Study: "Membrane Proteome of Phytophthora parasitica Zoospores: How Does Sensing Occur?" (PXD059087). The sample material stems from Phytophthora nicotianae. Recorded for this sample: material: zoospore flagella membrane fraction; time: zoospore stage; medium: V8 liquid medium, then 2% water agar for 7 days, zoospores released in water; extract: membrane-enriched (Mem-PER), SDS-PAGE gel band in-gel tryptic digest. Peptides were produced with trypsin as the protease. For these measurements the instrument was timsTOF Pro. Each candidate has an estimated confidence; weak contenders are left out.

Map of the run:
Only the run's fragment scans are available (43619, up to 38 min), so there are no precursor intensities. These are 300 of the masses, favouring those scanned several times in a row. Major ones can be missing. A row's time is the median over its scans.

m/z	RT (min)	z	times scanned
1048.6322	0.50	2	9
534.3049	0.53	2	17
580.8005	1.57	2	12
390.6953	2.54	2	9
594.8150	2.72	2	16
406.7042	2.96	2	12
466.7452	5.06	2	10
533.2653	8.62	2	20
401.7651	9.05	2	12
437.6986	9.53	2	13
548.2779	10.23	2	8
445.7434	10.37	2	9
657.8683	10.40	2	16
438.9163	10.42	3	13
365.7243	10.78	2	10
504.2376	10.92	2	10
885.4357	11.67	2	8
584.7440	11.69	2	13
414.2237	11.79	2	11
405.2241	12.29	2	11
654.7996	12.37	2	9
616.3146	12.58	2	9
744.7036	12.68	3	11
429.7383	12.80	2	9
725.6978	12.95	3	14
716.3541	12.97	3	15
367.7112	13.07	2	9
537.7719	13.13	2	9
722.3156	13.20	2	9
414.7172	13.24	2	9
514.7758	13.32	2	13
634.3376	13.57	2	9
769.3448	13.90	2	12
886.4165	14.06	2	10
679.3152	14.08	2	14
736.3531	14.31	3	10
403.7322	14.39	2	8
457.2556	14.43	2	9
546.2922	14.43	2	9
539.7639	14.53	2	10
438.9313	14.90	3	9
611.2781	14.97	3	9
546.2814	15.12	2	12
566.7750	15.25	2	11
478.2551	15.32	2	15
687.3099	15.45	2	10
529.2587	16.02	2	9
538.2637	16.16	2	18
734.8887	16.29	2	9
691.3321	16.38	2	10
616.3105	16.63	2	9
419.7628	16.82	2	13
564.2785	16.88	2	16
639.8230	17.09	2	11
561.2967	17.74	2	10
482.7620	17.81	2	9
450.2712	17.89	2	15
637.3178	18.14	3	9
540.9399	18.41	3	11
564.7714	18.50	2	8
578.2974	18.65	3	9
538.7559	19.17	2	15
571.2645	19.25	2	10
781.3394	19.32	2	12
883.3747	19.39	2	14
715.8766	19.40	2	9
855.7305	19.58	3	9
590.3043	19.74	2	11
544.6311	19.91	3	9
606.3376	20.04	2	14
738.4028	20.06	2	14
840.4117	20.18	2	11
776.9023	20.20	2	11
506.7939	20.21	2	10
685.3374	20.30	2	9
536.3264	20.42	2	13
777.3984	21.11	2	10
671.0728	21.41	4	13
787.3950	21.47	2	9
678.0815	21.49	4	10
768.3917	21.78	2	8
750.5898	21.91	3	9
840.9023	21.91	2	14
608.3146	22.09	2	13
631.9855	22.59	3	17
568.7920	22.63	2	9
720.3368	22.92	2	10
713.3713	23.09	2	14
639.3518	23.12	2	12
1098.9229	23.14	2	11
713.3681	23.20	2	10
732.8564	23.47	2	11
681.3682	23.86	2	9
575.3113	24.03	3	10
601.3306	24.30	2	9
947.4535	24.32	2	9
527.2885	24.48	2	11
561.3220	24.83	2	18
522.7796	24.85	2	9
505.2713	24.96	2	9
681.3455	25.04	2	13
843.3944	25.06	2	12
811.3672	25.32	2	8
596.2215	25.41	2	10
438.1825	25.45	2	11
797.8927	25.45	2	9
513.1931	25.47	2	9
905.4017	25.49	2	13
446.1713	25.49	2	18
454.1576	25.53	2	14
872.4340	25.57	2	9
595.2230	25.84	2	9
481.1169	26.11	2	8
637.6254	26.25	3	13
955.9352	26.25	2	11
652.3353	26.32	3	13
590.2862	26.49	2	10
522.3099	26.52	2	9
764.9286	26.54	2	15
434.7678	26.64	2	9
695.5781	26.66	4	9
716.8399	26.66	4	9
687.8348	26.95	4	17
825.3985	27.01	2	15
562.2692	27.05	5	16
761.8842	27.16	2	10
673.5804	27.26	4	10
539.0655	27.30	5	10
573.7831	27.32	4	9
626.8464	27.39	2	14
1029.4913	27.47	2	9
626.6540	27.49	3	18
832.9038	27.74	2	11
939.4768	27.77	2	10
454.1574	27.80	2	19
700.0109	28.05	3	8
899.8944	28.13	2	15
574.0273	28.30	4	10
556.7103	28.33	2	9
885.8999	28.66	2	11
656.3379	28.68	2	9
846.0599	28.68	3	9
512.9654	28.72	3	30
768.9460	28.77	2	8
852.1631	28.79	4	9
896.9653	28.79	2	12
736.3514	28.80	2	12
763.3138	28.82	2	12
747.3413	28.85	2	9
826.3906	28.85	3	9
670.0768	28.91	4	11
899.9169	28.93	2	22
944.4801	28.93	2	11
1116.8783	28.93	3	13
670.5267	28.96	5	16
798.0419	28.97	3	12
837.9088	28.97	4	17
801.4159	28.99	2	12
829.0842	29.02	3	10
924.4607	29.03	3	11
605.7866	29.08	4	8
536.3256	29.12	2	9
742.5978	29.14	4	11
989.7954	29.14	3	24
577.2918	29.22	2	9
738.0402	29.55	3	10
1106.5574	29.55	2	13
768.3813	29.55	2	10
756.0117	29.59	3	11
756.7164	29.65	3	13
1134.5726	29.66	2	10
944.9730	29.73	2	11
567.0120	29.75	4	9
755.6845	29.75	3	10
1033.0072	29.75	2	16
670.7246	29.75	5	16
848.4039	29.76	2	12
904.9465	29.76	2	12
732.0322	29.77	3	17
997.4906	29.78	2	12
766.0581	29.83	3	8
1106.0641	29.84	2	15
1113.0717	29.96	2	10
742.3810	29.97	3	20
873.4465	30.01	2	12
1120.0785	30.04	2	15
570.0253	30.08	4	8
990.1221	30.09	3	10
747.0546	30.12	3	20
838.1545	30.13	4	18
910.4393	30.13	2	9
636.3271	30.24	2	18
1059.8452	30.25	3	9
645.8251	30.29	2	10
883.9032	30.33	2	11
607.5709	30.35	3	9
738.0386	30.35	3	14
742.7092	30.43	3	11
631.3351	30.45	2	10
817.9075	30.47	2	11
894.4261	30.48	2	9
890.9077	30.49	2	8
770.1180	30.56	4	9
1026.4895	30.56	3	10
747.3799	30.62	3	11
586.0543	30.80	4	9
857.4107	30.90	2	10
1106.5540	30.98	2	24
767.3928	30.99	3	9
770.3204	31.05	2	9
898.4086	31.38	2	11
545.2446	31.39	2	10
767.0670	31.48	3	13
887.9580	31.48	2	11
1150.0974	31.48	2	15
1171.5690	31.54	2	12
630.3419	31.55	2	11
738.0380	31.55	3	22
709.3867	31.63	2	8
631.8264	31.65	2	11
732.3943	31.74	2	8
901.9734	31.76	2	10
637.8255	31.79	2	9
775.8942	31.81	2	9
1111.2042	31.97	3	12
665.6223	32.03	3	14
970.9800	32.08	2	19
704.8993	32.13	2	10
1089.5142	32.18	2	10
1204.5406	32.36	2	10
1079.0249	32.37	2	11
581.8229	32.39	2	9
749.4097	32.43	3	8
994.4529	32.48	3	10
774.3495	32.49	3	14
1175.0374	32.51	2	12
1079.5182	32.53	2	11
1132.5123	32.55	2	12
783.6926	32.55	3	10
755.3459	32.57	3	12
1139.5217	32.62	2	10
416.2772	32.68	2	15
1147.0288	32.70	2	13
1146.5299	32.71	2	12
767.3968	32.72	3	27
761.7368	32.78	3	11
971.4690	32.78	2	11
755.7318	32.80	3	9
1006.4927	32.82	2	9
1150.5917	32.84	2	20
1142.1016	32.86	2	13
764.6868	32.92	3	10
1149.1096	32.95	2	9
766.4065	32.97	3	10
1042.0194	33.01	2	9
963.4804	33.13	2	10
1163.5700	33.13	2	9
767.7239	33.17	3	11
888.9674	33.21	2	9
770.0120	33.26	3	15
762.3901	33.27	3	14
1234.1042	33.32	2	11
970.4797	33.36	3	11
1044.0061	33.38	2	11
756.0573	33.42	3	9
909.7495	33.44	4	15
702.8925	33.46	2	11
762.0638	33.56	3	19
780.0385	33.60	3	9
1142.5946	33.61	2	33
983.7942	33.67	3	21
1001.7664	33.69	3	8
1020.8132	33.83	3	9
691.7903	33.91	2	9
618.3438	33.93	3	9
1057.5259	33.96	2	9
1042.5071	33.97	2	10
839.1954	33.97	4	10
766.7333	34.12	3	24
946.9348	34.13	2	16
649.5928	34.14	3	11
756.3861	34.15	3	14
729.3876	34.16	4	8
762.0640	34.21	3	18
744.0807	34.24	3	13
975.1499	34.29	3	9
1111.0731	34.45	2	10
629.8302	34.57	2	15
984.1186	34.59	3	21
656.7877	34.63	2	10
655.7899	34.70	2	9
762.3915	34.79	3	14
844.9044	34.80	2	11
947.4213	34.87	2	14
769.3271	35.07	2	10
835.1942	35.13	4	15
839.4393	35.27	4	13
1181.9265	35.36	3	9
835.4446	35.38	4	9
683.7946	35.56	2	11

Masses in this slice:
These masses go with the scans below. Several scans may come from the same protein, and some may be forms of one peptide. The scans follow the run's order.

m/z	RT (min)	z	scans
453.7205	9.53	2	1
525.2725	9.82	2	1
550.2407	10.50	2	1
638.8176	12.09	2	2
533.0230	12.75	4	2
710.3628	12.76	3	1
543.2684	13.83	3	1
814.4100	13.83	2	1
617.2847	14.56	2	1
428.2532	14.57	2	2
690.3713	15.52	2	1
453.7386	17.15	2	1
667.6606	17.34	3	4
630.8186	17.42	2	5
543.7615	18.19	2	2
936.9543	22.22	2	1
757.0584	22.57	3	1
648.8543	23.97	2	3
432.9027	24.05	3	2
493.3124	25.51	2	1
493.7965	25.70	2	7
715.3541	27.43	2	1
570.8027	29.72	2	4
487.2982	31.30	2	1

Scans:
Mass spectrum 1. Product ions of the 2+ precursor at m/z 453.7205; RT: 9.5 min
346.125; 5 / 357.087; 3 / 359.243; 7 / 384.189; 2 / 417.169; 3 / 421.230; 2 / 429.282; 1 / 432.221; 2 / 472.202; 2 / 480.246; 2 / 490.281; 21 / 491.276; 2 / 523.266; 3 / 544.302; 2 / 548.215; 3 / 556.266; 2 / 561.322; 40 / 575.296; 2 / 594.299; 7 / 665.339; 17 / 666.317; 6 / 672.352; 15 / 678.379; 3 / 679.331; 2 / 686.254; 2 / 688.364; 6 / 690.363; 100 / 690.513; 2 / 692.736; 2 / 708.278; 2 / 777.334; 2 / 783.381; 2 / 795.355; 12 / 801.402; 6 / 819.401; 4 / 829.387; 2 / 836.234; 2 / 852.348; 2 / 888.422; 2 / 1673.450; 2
Putative peptide: SEEAMIAR
Confidence: good
Source protein: fructose-bisphosphate aldolase (AM588_10005786, A0A0W8DBU9)
Explained peaks:
m/z 690.363: y6
m/z 561.322: y5
m/z 490.281: y4
m/z 672.352: y6-H2O
m/z 359.243: y3
m/z 801.402: y7-H2O
m/z 346.125: b3
m/z 819.401: y7
m/z 417.169: b4
m/z 544.302: y5-NH3

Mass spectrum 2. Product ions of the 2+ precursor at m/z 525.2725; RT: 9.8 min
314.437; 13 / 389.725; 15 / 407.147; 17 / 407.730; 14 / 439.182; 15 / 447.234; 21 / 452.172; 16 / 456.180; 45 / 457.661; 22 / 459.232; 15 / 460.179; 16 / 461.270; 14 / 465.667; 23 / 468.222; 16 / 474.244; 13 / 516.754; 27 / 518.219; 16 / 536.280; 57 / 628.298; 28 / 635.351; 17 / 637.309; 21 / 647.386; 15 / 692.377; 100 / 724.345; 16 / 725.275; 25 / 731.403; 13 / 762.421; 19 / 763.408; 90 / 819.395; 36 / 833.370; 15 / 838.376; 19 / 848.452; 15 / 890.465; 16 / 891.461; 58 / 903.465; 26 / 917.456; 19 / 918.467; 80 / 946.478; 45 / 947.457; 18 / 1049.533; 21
Putative peptide: TGGAAGVGQGFK
Confidence: good
Source protein: Acyl-CoA dehydrogenase (L915_01971, W2HIV8)
Explained peaks:
m/z 692.377: y7
m/z 763.408: y8
m/z 891.461: y10
m/z 536.280: y5
m/z 516.754: precursor-NH3++
m/z 1049.533: precursor
m/z 635.351: y6

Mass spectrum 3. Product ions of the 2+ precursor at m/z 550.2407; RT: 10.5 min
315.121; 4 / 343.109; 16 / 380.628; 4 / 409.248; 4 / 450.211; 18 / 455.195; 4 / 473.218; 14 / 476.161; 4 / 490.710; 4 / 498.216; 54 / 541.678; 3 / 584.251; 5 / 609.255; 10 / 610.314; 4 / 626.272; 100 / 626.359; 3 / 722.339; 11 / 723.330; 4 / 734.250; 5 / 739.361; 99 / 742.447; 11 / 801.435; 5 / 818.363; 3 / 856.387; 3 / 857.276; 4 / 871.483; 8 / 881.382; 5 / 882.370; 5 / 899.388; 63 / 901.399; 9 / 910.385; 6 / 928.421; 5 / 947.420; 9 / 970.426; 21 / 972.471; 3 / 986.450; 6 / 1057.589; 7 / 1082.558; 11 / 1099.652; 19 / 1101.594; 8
Putative peptide: EAC[+57.0215]LQC[+57.0215]YR
Confidence: firm
Source protein: Uncharacterized protein (AM588_10001996, A0A0W8CXR7)
Explained peaks:
m/z 626.272: y4
m/z 739.361: y5
m/z 899.388: y6
m/z 498.216: y3
m/z 970.426: y7
m/z 343.109: b3-H2O
m/z 473.218: internal AC[+57.0215]LQ
m/z 722.339: y5-NH3
m/z 609.255: y4-NH3
m/z 882.370: y6-NH3
m/z 584.251: b5-H2O

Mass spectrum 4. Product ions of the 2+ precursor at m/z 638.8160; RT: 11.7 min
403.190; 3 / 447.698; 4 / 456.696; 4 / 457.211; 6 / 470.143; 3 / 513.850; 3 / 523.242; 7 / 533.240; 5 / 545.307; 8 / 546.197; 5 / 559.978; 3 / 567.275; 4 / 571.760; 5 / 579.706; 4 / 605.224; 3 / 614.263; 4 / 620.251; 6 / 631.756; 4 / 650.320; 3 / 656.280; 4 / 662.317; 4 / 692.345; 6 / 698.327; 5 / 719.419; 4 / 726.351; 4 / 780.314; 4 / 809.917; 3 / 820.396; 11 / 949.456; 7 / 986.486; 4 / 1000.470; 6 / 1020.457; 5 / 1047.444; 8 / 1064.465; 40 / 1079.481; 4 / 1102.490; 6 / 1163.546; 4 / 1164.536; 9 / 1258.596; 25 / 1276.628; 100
Putative peptide: IVDEQM[+15.9949]QLER
Confidence: firm
Source protein: Acyl-CoA dehydrogenase (L915_01971, W2HIV8)
Explained peaks:
m/z 1276.628: precursor
m/z 1064.465: y8
m/z 820.396: y6
m/z 1047.444: y8-NH3
m/z 545.307: y4
m/z 949.456: y7
m/z 1000.470: y8-CH4SO
m/z 1102.490: b9
m/z 692.345: y5
m/z 567.275: b5-H2O
m/z 1163.546: y9

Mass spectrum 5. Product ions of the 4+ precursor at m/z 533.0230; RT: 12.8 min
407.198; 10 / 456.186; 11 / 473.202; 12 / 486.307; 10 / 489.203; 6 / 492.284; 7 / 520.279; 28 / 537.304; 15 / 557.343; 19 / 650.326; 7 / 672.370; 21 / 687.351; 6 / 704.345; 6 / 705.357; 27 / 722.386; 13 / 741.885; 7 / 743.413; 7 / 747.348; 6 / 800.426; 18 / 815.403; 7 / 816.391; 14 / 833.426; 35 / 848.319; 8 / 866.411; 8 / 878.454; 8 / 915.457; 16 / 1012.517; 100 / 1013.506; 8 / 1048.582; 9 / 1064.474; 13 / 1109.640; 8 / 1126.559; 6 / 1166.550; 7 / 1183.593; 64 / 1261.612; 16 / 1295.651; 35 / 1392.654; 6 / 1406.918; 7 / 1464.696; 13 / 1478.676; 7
Putative peptide: KDYLQGQIGNPDGADAPNKK
Confidence: firm
Source protein: fructose-bisphosphate aldolase (AM588_10005786, A0A0W8DBU9)
Explained peaks:
m/z 1012.517: y10
m/z 1183.593: y12
m/z 833.426: b7
m/z 520.279: b4
m/z 705.357: b6
m/z 672.370: y6
m/z 557.343: y5
m/z 800.426: y8
m/z 915.457: y9
m/z 816.391: b7-NH3
m/z 1464.696: y15-NH3
m/z 407.198: b3
m/z 486.307: y4
m/z 743.413: y7
m/z 492.284: a4
m/z 1166.550: y12-NH3
m/z 815.403: b7-H2O
m/z 1126.559: y11
m/z 687.351: b6-H2O
m/z 704.345: y14-NH3++

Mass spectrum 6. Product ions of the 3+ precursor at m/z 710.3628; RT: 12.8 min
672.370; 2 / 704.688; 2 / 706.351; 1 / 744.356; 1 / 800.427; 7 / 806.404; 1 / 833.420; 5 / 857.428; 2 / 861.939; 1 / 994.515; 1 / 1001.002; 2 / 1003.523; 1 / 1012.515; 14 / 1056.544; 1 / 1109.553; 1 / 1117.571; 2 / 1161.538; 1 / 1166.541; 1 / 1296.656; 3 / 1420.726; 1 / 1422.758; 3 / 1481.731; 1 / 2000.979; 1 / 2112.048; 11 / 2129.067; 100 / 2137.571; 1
Same neutral mass as scan 5, in a different charge state and at about the same time. Recurring here: that scan's b7, y6, y8 and y10.
Putative peptide: KDYLQGQIGNPDGADAPNKK
Confidence: good
Source protein: fructose-bisphosphate aldolase (AM588_10005786, A0A0W8DBU9)
Explained peaks:
m/z 2129.067: precursor
m/z 1012.515: y10
m/z 800.427: y8
m/z 833.420: b7
m/z 1296.656: y13
m/z 704.688: precursor-NH3+++
m/z 1117.571: b10
m/z 672.370: y6
m/z 1001.002: y19++
m/z 1166.541: y12-NH3
m/z 1481.731: y15
m/z 1003.523: b9
m/z 861.939: y17++
m/z 2000.979: y19
m/z 994.515: y10-H2O

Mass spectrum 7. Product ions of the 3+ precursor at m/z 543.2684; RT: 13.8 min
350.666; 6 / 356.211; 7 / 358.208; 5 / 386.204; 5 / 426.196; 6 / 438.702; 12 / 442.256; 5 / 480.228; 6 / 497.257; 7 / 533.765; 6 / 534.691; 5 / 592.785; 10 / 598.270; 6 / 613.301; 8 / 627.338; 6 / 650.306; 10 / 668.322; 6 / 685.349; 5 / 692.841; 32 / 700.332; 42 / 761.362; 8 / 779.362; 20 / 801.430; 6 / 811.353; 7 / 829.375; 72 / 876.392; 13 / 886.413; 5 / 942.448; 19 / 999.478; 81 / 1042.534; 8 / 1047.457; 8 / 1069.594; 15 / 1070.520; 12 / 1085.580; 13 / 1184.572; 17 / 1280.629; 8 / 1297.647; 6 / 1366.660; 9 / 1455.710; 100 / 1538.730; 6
Putative peptide: ATASLNAGIESAEHEK
Confidence: firm
Source protein: Acyl-CoA dehydrogenase (L915_01971, W2HIV8)
Explained peaks:
m/z 1455.710: y14
m/z 999.478: y9
m/z 829.375: y7
m/z 700.332: y6
m/z 692.841: y13++
m/z 942.448: y8
m/z 1184.572: y11
m/z 1070.520: y10
m/z 592.785: y11++
m/z 1366.660: y13-H2O
m/z 1280.629: y12-NH3
m/z 613.301: y5
m/z 811.353: y7-H2O
m/z 668.322: b14-NH3++
m/z 1297.647: y12
m/z 1538.730: y15-H2O
m/z 350.666: y6++
m/z 386.204: internal ASLN

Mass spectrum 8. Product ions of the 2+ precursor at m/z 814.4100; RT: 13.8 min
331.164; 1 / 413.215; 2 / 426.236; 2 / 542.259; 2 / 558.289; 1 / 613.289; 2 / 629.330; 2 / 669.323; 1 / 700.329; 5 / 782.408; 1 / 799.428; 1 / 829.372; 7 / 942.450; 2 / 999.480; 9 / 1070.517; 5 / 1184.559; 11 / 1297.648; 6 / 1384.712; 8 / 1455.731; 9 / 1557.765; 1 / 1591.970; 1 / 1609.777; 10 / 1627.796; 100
Same neutral mass as scan 7, in a different charge state and at about the same time. Recurring here: scan 7's y6, y7, y8, y9, y10, y11, y12 and y14.
Putative peptide: ATASLNAGIESAEHEK
Confidence: good
Source protein: Acyl-CoA dehydrogenase (L915_01971, W2HIV8)
Explained peaks:
m/z 1627.796: precursor
m/z 1184.559: y11
m/z 999.480: y9
m/z 1455.731: y14
m/z 829.372: y7
m/z 1297.648: y12
m/z 700.329: y6
m/z 1070.517: y10
m/z 426.236: b5-H2O
m/z 629.330: b7
m/z 413.215: y3
m/z 942.450: y8
m/z 542.259: y4
m/z 613.289: y5
m/z 799.428: b9
m/z 558.289: b6
m/z 782.408: b9-NH3
m/z 331.164: b4
m/z 669.323: b8-NH3

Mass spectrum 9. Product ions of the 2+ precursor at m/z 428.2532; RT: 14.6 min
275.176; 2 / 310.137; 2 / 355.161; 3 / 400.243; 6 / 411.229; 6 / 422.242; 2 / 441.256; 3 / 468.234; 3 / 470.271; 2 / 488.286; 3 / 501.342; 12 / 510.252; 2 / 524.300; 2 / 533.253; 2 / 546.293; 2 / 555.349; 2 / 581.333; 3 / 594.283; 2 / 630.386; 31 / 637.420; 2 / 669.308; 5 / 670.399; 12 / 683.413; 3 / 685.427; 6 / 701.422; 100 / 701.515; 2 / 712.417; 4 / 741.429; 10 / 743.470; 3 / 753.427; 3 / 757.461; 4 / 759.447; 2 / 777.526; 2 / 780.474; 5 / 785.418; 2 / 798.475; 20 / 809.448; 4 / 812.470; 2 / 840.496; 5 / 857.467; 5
Putative peptide: GPAELLQK
Confidence: firm
Source protein: Acyl-CoA dehydrogenase (L915_01971, W2HIV8)
Explained peaks:
m/z 701.422: y6
m/z 630.386: y5
m/z 798.475: y7
m/z 501.342: y4
m/z 411.229: internal PAEL
m/z 355.161: b4
m/z 581.333: b6
m/z 683.413: y6-H2O
m/z 275.176: y2

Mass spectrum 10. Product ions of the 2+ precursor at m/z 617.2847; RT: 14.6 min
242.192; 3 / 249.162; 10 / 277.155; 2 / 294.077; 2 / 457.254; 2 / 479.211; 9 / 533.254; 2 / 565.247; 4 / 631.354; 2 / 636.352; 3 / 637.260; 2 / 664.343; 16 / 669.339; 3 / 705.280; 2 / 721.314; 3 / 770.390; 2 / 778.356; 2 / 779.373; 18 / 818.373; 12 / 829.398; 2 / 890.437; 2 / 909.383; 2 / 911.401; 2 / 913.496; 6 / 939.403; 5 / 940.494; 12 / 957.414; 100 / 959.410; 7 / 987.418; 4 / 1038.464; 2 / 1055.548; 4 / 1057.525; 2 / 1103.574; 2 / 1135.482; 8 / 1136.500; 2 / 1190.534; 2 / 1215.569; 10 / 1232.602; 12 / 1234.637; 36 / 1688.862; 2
Putative peptide: YIPSHATGIDC[+57.0215]
Confidence: good
Source protein: Acyl-CoA dehydrogenase (L915_01971, W2HIV8)
Explained peaks:
m/z 957.414: y9
m/z 940.494: b9
m/z 249.162: a2
m/z 479.211: y9++
m/z 939.403: y9-H2O
m/z 669.339: b6
m/z 770.390: b7
m/z 277.155: b2
m/z 294.077: y2

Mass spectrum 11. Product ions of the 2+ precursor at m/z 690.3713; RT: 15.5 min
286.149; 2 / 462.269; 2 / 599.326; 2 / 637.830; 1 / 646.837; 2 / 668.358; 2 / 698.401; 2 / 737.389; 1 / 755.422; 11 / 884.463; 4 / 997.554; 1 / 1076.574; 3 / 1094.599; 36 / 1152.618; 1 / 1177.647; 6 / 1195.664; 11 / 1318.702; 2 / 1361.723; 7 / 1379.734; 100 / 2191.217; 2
Putative peptide: SPTPLEGVHSSLR
Confidence: firm
Source protein: Acyl-CoA dehydrogenase (L915_01971, W2HIV8)
Explained peaks:
m/z 1379.734: precursor
m/z 1094.599: y10
m/z 1195.664: y11
m/z 755.422: y7
m/z 1177.647: y11-H2O
m/z 884.463: y8
m/z 1076.574: y10-H2O
m/z 462.269: y4
m/z 599.326: y5
m/z 698.401: y6
m/z 997.554: y9

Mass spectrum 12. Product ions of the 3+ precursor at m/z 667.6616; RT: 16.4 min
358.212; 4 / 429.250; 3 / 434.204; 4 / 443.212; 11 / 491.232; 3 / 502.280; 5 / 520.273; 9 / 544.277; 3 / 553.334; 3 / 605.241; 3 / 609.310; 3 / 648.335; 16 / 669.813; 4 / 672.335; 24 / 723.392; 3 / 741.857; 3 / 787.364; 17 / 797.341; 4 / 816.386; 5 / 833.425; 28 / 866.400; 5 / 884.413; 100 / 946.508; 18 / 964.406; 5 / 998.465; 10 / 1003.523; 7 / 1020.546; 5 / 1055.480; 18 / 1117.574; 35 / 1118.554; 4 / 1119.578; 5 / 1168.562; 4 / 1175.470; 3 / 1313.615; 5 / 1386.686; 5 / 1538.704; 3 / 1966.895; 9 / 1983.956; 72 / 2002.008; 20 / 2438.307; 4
Compared with scan 5, the neutral mass is about 128.10 Da lighter. Recurring here: that scan's b4 and b7. Moved by the same mass: that scan's y4 to 358.212 (y3 here), y5 to 429.250 (y4 here), y6 to 544.277 (y5 here), y8 to 672.335 (y7 here), y9 to 787.364 (y8 here).
Putative peptide: KDYLQGQIGNPDGADAPNK
Confidence: firm
Source protein: fructose-bisphosphate aldolase (AM588_10005786, A0A0W8DBU9)
Explained peaks:
m/z 884.413: y9
m/z 1117.574: b10
m/z 833.425: b7
m/z 672.335: y7
m/z 946.508: b8
m/z 1055.480: y11
m/z 787.364: y8
m/z 648.335: b5
m/z 998.465: y10
m/z 520.273: b4
m/z 1003.523: b9
m/z 816.386: b7-NH3
m/z 866.400: y9-H2O
m/z 1386.686: b13
m/z 434.204: y9-NH3++
m/z 1168.562: y12
m/z 358.212: y3
m/z 544.277: y5
m/z 429.250: y4

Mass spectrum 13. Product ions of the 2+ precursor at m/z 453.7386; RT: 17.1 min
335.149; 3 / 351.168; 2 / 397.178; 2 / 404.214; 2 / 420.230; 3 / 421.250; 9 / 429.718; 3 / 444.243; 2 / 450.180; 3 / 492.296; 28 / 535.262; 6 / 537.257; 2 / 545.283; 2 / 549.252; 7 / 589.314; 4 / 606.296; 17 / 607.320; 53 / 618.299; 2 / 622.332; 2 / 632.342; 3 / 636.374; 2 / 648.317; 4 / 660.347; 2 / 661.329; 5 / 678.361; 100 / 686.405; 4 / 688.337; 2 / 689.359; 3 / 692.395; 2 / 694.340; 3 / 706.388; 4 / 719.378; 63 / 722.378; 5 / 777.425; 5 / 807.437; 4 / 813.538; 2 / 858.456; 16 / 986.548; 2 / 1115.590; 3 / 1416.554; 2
Putative peptide: EVADAFVR
Confidence: firm
Source protein: Uncharacterized protein (AM588_10001996, A0A0W8CXR7)
Explained peaks:
m/z 678.361: y6
m/z 607.320: y5
m/z 492.296: y4
m/z 421.250: y3
m/z 777.425: y7
m/z 661.329: y6-NH3
m/z 589.314: y5-H2O
m/z 397.178: b4-H2O
m/z 660.347: y6-H2O
Probable second peptide in the scan: VFEKPIVVDC[+57.0215]R (3+, m/z 454.58): y2 335.149, y3 450.180, y5 648.317, y7 858.456, y8 986.548, y9 1115.590

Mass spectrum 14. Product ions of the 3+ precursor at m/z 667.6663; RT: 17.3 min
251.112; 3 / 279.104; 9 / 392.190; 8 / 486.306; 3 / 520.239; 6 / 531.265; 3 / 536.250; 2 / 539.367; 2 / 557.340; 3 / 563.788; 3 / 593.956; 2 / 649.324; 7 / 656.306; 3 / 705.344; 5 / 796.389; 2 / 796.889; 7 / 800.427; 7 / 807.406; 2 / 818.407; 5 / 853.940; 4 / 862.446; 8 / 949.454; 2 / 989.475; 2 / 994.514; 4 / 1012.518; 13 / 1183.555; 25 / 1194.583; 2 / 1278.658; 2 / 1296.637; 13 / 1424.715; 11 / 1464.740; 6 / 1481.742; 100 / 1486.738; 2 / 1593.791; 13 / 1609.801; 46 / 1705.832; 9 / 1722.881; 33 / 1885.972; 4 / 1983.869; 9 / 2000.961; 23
Against scan 5, the neutral mass is about 128.09 Da lighter. Recurring here: scan 5's y4, y5, y8 and y10.
Putative peptide: DYLQGQIGNPDGADAPNKK
Confidence: firm
Source protein: fructose-bisphosphate aldolase (AM588_10005786, A0A0W8DBU9)
Explained peaks:
m/z 1481.742: y15
m/z 1609.801: y16
m/z 1722.881: y17
m/z 1183.555: y12
m/z 2000.961: precursor
m/z 1296.637: y13
m/z 1012.518: y10
m/z 1424.715: y14
m/z 1705.832: y17-NH3
m/z 800.427: y8
m/z 796.889: y16-NH3++
m/z 520.239: b4
m/z 818.407: b7
m/z 994.514: y10-H2O
m/z 1885.972: y18
m/z 557.340: y5
m/z 486.306: y4
m/z 563.788: y11++
m/z 1278.658: y13-H2O
m/z 796.389: y16-H2O++
m/z 989.475: b9

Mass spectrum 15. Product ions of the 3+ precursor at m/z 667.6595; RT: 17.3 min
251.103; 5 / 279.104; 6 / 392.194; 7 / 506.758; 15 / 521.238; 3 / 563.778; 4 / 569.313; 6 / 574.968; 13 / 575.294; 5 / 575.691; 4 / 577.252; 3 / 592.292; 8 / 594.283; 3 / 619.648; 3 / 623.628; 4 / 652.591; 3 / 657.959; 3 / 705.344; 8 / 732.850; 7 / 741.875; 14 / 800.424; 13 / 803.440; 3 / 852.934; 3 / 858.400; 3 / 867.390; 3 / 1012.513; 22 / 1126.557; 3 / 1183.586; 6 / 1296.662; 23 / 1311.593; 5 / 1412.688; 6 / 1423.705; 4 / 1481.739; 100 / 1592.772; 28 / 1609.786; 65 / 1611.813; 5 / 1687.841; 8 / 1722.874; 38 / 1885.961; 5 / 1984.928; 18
The same precursor as scan 14 and at about the same time. Shared peaks include scan 14's y8, y10, y11++, y13, y15, y16, y17 and y18.
Putative peptide: DYLQGQIGNPDGADAPNKK
Confidence: firm
Source protein: fructose-bisphosphate aldolase (AM588_10005786, A0A0W8DBU9)
Explained peaks:
m/z 1481.739: y15
m/z 1609.786: y16
m/z 1722.874: y17
m/z 1592.772: y16-NH3
m/z 1296.662: y13
m/z 1012.513: y10
m/z 506.758: y10++
m/z 800.424: y8
m/z 574.968: y17+++
m/z 592.292: y12++
m/z 732.850: y15-NH3++
m/z 1183.586: y12
m/z 251.103: a2
m/z 1311.593: b13-H2O
m/z 1885.961: y18
m/z 563.778: y11++
m/z 858.400: b8-NH3
m/z 852.934: y17-H2O++
m/z 1126.557: y11
m/z 577.252: b5

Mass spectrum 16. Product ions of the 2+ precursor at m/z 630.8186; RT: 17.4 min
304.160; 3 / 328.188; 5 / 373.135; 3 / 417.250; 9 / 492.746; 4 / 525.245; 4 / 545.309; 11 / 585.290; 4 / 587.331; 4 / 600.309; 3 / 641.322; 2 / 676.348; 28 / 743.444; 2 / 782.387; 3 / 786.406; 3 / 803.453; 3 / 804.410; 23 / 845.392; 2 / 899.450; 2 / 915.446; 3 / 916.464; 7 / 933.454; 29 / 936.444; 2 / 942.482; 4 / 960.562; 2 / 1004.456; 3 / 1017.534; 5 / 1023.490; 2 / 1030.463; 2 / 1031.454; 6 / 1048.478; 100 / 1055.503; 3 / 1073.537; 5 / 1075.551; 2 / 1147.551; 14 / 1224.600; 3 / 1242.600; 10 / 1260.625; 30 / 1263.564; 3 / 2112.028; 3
Against scan 4, the neutral mass is about 15.99 Da lighter. Recurring here: that scan's y4. Moved by the same mass: scan 4's y5 to 676.348, y6 to 804.410, y7 to 933.454, y8 to 1048.478, y9 to 1147.551.
Putative peptide: IVDEQMQLER
Confidence: firm
Source protein: Acyl-CoA dehydrogenase (L915_01971, W2HIV8)
Explained peaks:
m/z 1048.478: y8
m/z 933.454: y7
m/z 676.348: y5
m/z 804.410: y6
m/z 1147.551: y9
m/z 545.309: y4
m/z 417.250: y3
m/z 1031.454: y8-NH3
m/z 328.188: b3
m/z 585.290: b5
m/z 304.160: y2
m/z 915.446: y7-H2O
m/z 373.135: internal DEQ
m/z 786.406: y6-H2O
m/z 1030.463: y8-H2O

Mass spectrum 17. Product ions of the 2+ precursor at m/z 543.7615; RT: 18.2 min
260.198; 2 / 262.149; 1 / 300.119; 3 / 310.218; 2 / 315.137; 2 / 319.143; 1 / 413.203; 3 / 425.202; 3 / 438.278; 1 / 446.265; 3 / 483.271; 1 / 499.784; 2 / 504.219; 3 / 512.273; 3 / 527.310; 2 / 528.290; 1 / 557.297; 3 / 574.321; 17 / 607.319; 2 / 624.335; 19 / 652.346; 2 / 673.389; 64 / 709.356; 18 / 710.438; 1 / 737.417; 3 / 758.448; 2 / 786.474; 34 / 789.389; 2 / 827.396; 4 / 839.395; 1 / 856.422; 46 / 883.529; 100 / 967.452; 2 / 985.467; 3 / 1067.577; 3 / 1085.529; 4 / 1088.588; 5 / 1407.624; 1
Putative peptide: TEFGNIYDK
Confidence: firm
Source protein: RxLR effector protein (L915_06652, W2H1U5)
Explained peaks:
m/z 856.422: y7
m/z 709.356: y6
m/z 425.202: y3
m/z 985.467: y8
m/z 967.452: y8-H2O
m/z 839.395: y7-NH3

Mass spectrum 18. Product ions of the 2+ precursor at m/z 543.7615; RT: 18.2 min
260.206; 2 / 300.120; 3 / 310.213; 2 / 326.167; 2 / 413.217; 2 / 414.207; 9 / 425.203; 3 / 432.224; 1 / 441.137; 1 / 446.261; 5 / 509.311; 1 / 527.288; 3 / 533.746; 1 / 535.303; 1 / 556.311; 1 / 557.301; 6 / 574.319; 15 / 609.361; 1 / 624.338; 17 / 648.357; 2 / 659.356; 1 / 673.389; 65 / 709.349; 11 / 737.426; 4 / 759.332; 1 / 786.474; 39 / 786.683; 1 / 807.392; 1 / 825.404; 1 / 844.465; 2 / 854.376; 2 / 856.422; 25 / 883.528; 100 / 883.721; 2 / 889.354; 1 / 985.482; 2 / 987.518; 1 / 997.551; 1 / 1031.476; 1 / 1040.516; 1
The same precursor as scan 17 and at about the same time. The peaks in common include that scan's y3, y6, y7 and y8.
Putative peptide: TEFGNIYDK
Confidence: good
Source protein: RxLR effector protein (L915_06652, W2H1U5)
Explained peaks:
m/z 856.422: y7
m/z 709.349: y6
m/z 425.203: y3
m/z 985.482: y8

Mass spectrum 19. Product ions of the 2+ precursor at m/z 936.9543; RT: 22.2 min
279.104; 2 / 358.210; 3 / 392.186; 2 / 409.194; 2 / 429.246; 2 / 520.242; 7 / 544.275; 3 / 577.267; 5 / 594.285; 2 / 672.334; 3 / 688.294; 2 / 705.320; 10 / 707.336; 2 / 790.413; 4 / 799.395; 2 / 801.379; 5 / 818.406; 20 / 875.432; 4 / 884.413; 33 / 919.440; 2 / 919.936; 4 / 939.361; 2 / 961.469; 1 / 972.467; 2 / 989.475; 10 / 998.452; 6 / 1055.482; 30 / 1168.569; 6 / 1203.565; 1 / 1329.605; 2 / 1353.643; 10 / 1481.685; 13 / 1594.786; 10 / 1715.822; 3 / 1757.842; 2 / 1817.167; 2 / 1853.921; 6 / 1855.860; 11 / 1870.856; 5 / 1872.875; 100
Relative to scan 12, the neutral mass is about 128.07 Da lighter. Shared peaks include that scan's y3, y4, y5, y7, y9, y10, y11 and y12.
Putative peptide: DYLQGQIGNPDGADAPNK
Confidence: good
Source protein: fructose-bisphosphate aldolase (AM588_10005786, A0A0W8DBU9)
Explained peaks:
m/z 1872.875: precursor
m/z 884.413: y9
m/z 1055.482: y11
m/z 818.406: b7
m/z 1481.685: y15
m/z 1353.643: y14
m/z 989.475: b9
m/z 1594.786: y16
m/z 705.320: b6
m/z 520.242: b4
m/z 998.452: y10
m/z 1168.569: y12
m/z 577.267: b5
m/z 801.379: b7-NH3
m/z 790.413: a7
m/z 875.432: b8
m/z 358.210: y3
m/z 544.275: y5
m/z 672.334: y7
m/z 1329.605: b13
m/z 688.294: b6-NH3
m/z 392.186: b3
m/z 1757.842: y17
m/z 429.246: y4

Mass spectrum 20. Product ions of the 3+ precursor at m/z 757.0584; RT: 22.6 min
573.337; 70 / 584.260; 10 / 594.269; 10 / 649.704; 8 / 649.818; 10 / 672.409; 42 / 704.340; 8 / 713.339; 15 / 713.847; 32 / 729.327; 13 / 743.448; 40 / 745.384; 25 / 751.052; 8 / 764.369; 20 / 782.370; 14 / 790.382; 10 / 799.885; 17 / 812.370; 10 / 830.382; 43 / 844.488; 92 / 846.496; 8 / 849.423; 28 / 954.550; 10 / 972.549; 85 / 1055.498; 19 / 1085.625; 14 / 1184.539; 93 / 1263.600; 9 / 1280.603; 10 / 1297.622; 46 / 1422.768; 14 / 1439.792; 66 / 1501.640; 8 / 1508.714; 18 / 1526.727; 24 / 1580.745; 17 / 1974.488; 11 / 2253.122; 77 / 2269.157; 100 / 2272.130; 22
Putative peptide: VFHGGSGSTPQEIQTAVGNGVVK
Confidence: good
Source protein: fructose-bisphosphate aldolase (AM588_10005786, A0A0W8DBU9)
Explained peaks:
m/z 2269.157: precursor
m/z 1184.539: b12
m/z 844.488: y9
m/z 972.549: y10
m/z 573.337: y6
m/z 1439.792: y14
m/z 1297.622: b13
m/z 830.382: b9
m/z 672.409: y7
m/z 743.448: y8
m/z 1526.727: b15
m/z 1055.498: b11
m/z 1508.714: b15-H2O
m/z 1580.745: b16-NH3
m/z 713.339: b14++
m/z 1085.625: y11
m/z 1422.768: y14-NH3
m/z 729.327: b8
m/z 954.550: y10-H2O
m/z 790.382: b16-H2O++
m/z 1280.603: b13-NH3
m/z 584.260: b12-NH3++
m/z 812.370: b9-H2O
m/z 751.052: precursor-H2O+++
m/z 704.340: b14-H2O++

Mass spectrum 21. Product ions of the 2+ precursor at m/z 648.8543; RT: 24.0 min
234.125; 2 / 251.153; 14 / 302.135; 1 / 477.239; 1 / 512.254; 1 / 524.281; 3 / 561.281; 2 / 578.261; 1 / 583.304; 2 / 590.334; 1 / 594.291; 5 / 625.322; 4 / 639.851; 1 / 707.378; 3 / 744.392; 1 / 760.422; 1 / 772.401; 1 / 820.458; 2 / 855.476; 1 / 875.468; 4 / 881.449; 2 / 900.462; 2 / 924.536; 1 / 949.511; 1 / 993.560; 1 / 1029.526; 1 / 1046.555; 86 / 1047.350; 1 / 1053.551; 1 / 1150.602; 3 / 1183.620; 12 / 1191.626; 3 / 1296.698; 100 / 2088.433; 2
Putative peptide: LHPEILGDFQK
Confidence: firm
Source protein: fructose-bisphosphate aldolase (AM588_10005786, A0A0W8DBU9)
Explained peaks:
m/z 1296.698: precursor
m/z 1046.555: y9
m/z 251.153: b2
m/z 1183.620: y10
m/z 594.291: y5
m/z 875.468: b8
m/z 625.322: internal PEILGD
m/z 707.378: y6
m/z 1150.602: b10
m/z 820.458: y7
m/z 583.304: y10-H2O++
m/z 639.851: precursor-H2O++
m/z 1029.526: y9-NH3
m/z 949.511: y8
m/z 760.422: b7
m/z 477.239: b4
m/z 590.334: b5

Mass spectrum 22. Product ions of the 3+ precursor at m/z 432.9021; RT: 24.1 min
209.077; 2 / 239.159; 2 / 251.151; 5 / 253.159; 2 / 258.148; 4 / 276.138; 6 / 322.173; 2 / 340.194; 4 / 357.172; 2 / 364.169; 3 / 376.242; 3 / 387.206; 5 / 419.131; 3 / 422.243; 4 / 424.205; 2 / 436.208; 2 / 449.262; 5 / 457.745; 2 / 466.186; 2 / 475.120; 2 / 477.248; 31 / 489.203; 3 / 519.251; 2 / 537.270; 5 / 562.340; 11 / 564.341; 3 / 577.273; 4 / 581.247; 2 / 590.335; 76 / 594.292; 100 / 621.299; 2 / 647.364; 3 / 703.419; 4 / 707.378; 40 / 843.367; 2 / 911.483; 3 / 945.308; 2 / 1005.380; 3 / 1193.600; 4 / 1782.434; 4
The same neutral mass as scan 21, at another charge and at about the same time. Shared peaks include scan 21's b2, b4, b5, y5 and y6.
Putative peptide: LHPEILGDFQK
Confidence: firm
Source protein: fructose-bisphosphate aldolase (AM588_10005786, A0A0W8DBU9)
Explained peaks:
m/z 594.292: y5
m/z 590.335: b5
m/z 707.378: y6
m/z 477.248: b4
m/z 562.340: a5
m/z 276.138: internal FQ
m/z 251.151: b2
m/z 537.270: y4
m/z 422.243: y3
m/z 703.419: b6
m/z 258.148: y2-NH3

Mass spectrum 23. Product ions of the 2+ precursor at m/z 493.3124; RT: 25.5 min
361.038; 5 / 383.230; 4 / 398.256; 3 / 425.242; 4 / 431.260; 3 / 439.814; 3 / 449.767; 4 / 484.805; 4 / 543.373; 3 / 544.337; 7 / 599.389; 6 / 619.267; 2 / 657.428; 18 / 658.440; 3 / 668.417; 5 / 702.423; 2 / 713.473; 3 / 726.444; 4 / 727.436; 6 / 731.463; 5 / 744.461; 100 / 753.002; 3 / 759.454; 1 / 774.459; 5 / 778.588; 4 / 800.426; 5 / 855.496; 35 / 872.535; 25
Putative peptide: IQSLLNGIK
Confidence: good
Source protein: Acyl-CoA dehydrogenase (L915_01971, W2HIV8)
Explained peaks:
m/z 744.461: y7
m/z 855.496: y8-NH3
m/z 657.428: y6
m/z 727.436: y7-NH3
m/z 425.242: b4-NH3
m/z 726.444: y7-H2O
m/z 431.260: y4

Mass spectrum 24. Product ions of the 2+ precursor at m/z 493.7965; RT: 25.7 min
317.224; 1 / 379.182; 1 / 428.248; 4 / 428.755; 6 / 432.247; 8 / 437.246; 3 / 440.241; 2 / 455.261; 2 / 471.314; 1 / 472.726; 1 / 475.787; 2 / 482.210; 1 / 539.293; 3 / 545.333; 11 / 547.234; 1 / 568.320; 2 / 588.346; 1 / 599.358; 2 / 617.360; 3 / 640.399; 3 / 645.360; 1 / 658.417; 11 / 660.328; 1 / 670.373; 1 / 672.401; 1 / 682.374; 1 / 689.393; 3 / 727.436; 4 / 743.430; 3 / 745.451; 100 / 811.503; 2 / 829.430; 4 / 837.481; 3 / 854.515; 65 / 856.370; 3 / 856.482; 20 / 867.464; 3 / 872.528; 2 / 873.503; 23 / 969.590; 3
Putative peptide: IQSLLN[+0.9840]GIK
Confidence: firm
Source protein: Acyl-CoA dehydrogenase (L915_01971, W2HIV8)
Explained peaks:
m/z 745.451: y7
m/z 873.503: y8
m/z 856.482: y8-NH3
m/z 658.417: y6
m/z 545.333: y5
m/z 432.247: y4
m/z 428.248: y8-H2O++
m/z 727.436: y7-H2O
m/z 670.373: b6
m/z 317.224: y3

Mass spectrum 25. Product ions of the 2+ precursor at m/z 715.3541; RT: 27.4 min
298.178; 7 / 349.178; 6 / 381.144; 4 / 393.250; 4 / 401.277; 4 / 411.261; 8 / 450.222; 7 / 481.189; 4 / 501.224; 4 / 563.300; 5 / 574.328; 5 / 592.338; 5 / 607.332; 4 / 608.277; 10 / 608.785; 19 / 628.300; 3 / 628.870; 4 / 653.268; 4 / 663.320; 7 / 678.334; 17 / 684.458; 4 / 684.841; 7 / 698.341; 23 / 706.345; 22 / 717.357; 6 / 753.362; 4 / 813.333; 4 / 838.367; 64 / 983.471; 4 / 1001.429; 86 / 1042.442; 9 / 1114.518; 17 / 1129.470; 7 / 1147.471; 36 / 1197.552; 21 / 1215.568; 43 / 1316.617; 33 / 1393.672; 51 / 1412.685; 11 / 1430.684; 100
Putative peptide: LTTLYC[+57.0215]DLTSDK
Confidence: firm
Source protein: Acyl-CoA dehydrogenase (L915_01971, W2HIV8)
Explained peaks:
m/z 1001.429: y8
m/z 838.367: y7
m/z 1215.568: y10
m/z 1316.617: y11
m/z 706.345: precursor-H2O++
m/z 1197.552: y10-H2O
m/z 678.334: y6
m/z 1114.518: y9
m/z 608.277: y10++
m/z 411.261: b4-H2O
m/z 298.178: b3-H2O
m/z 450.222: y4
m/z 349.178: y3
m/z 592.338: b5
m/z 563.300: y5
m/z 574.328: b5-H2O
m/z 501.224: y8++

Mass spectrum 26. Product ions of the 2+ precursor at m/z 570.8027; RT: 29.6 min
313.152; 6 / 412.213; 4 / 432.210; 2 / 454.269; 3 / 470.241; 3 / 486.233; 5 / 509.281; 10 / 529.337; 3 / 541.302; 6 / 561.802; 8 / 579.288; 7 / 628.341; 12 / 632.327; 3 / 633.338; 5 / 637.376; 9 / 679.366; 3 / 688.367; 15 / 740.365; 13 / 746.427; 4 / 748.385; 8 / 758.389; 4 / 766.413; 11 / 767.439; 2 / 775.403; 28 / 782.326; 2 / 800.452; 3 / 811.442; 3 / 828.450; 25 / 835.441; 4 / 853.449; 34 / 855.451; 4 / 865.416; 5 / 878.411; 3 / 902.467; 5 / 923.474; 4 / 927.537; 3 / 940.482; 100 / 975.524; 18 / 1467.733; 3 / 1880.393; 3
Putative peptide: SLSSEKPVFF
Confidence: firm
Source protein: fructose-bisphosphate aldolase (AM588_10005786, A0A0W8DBU9)
Explained peaks:
m/z 940.482: y8
m/z 853.449: y7
m/z 828.450: b8
m/z 975.524: b9
m/z 766.413: y6
m/z 509.281: y4
m/z 637.376: y5
m/z 561.802: precursor-H2O++
m/z 313.152: y2
m/z 835.441: y7-H2O
m/z 632.327: b6
m/z 800.452: a8
m/z 454.269: internal EKPV
m/z 432.210: internal SSEK

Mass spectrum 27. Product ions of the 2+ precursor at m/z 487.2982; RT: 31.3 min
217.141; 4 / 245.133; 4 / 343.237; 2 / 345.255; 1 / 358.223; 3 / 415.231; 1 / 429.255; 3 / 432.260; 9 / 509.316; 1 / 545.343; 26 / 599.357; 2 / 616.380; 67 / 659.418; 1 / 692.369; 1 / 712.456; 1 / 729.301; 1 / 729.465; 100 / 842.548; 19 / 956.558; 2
Putative peptide: MLIALSGIR
Confidence: firm
Source protein: Acyl-CoA dehydrogenase (L915_01971, W2HIV8)
Explained peaks:
m/z 729.465: y7
m/z 616.380: y6
m/z 545.343: y5
m/z 842.548: y8
m/z 432.260: y4
m/z 245.133: b2
m/z 217.141: a2
m/z 429.255: b4
m/z 599.357: y6-NH3
m/z 415.231: y4-NH3

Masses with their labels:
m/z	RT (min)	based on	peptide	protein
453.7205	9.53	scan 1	SEEAMIAR	fructose-bisphosphate aldolase (A0A0W8DBU9)
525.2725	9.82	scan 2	TGGAAGVGQGFK	Acyl-CoA dehydrogenase (W2HIV8)
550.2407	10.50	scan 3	EAC[+57.0215]LQC[+57.0215]YR	Uncharacterized protein (A0A0W8CXR7)
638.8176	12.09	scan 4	IVDEQM[+15.9949]QLER	Acyl-CoA dehydrogenase (W2HIV8)
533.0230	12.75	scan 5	KDYLQGQIGNPDGADAPNKK	fructose-bisphosphate aldolase (A0A0W8DBU9)
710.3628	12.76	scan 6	KDYLQGQIGNPDGADAPNKK	fructose-bisphosphate aldolase (A0A0W8DBU9)
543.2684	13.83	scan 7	ATASLNAGIESAEHEK	Acyl-CoA dehydrogenase (W2HIV8)
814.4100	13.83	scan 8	ATASLNAGIESAEHEK	Acyl-CoA dehydrogenase (W2HIV8)
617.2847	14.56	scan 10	YIPSHATGIDC[+57.0215]	Acyl-CoA dehydrogenase (W2HIV8)
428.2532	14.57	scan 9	GPAELLQK	Acyl-CoA dehydrogenase (W2HIV8)
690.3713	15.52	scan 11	SPTPLEGVHSSLR	Acyl-CoA dehydrogenase (W2HIV8)
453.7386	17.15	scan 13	EVADAFVR	Uncharacterized protein (A0A0W8CXR7)
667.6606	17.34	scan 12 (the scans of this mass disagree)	KDYLQGQIGNPDGADAPNK	fructose-bisphosphate aldolase (A0A0W8DBU9)
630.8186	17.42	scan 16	IVDEQMQLER	Acyl-CoA dehydrogenase (W2HIV8)
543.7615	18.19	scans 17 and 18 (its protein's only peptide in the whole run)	TEFGNIYDK	RxLR effector protein (W2H1U5) (rests on one peptide)
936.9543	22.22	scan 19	DYLQGQIGNPDGADAPNK	fructose-bisphosphate aldolase (A0A0W8DBU9)
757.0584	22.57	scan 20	VFHGGSGSTPQEIQTAVGNGVVK	fructose-bisphosphate aldolase (A0A0W8DBU9)
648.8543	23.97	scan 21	LHPEILGDFQK	fructose-bisphosphate aldolase (A0A0W8DBU9)
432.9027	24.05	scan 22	LHPEILGDFQK	fructose-bisphosphate aldolase (A0A0W8DBU9)
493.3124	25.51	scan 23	IQSLLNGIK	Acyl-CoA dehydrogenase (W2HIV8)
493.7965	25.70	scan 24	IQSLLN[+0.9840]GIK	Acyl-CoA dehydrogenase (W2HIV8)
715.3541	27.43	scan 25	LTTLYC[+57.0215]DLTSDK	Acyl-CoA dehydrogenase (W2HIV8)
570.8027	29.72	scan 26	SLSSEKPVFF	fructose-bisphosphate aldolase (A0A0W8DBU9)
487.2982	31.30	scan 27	MLIALSGIR	Acyl-CoA dehydrogenase (W2HIV8)

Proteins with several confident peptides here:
- Scans 1, 5, 6, 12, 14, 15, 19, 20, 21, 22 and 26: 8 peptides of fructose-bisphosphate aldolase (AM588_10005786, A0A0W8DBU9). These scans cover residues 235-245, 252-284, 307-326 and 337-344 of its 358 residues.
- Scans 2, 4, 7, 8, 9, 10, 11, 16, 23, 24, 25 and 27: 9 peptides of Acyl-CoA dehydrogenase (L915_01971, W2HIV8). These scans cover residues 280-291, 430-438, 474-494, 514-523, 541-556, 558-578 and 600-610 of its 610 residues.
- Scans 3 and 13: 2 peptides of Uncharacterized protein (AM588_10001996, A0A0W8CXR7). These scans cover residues 144-151 and 162-169 of its 185 residues.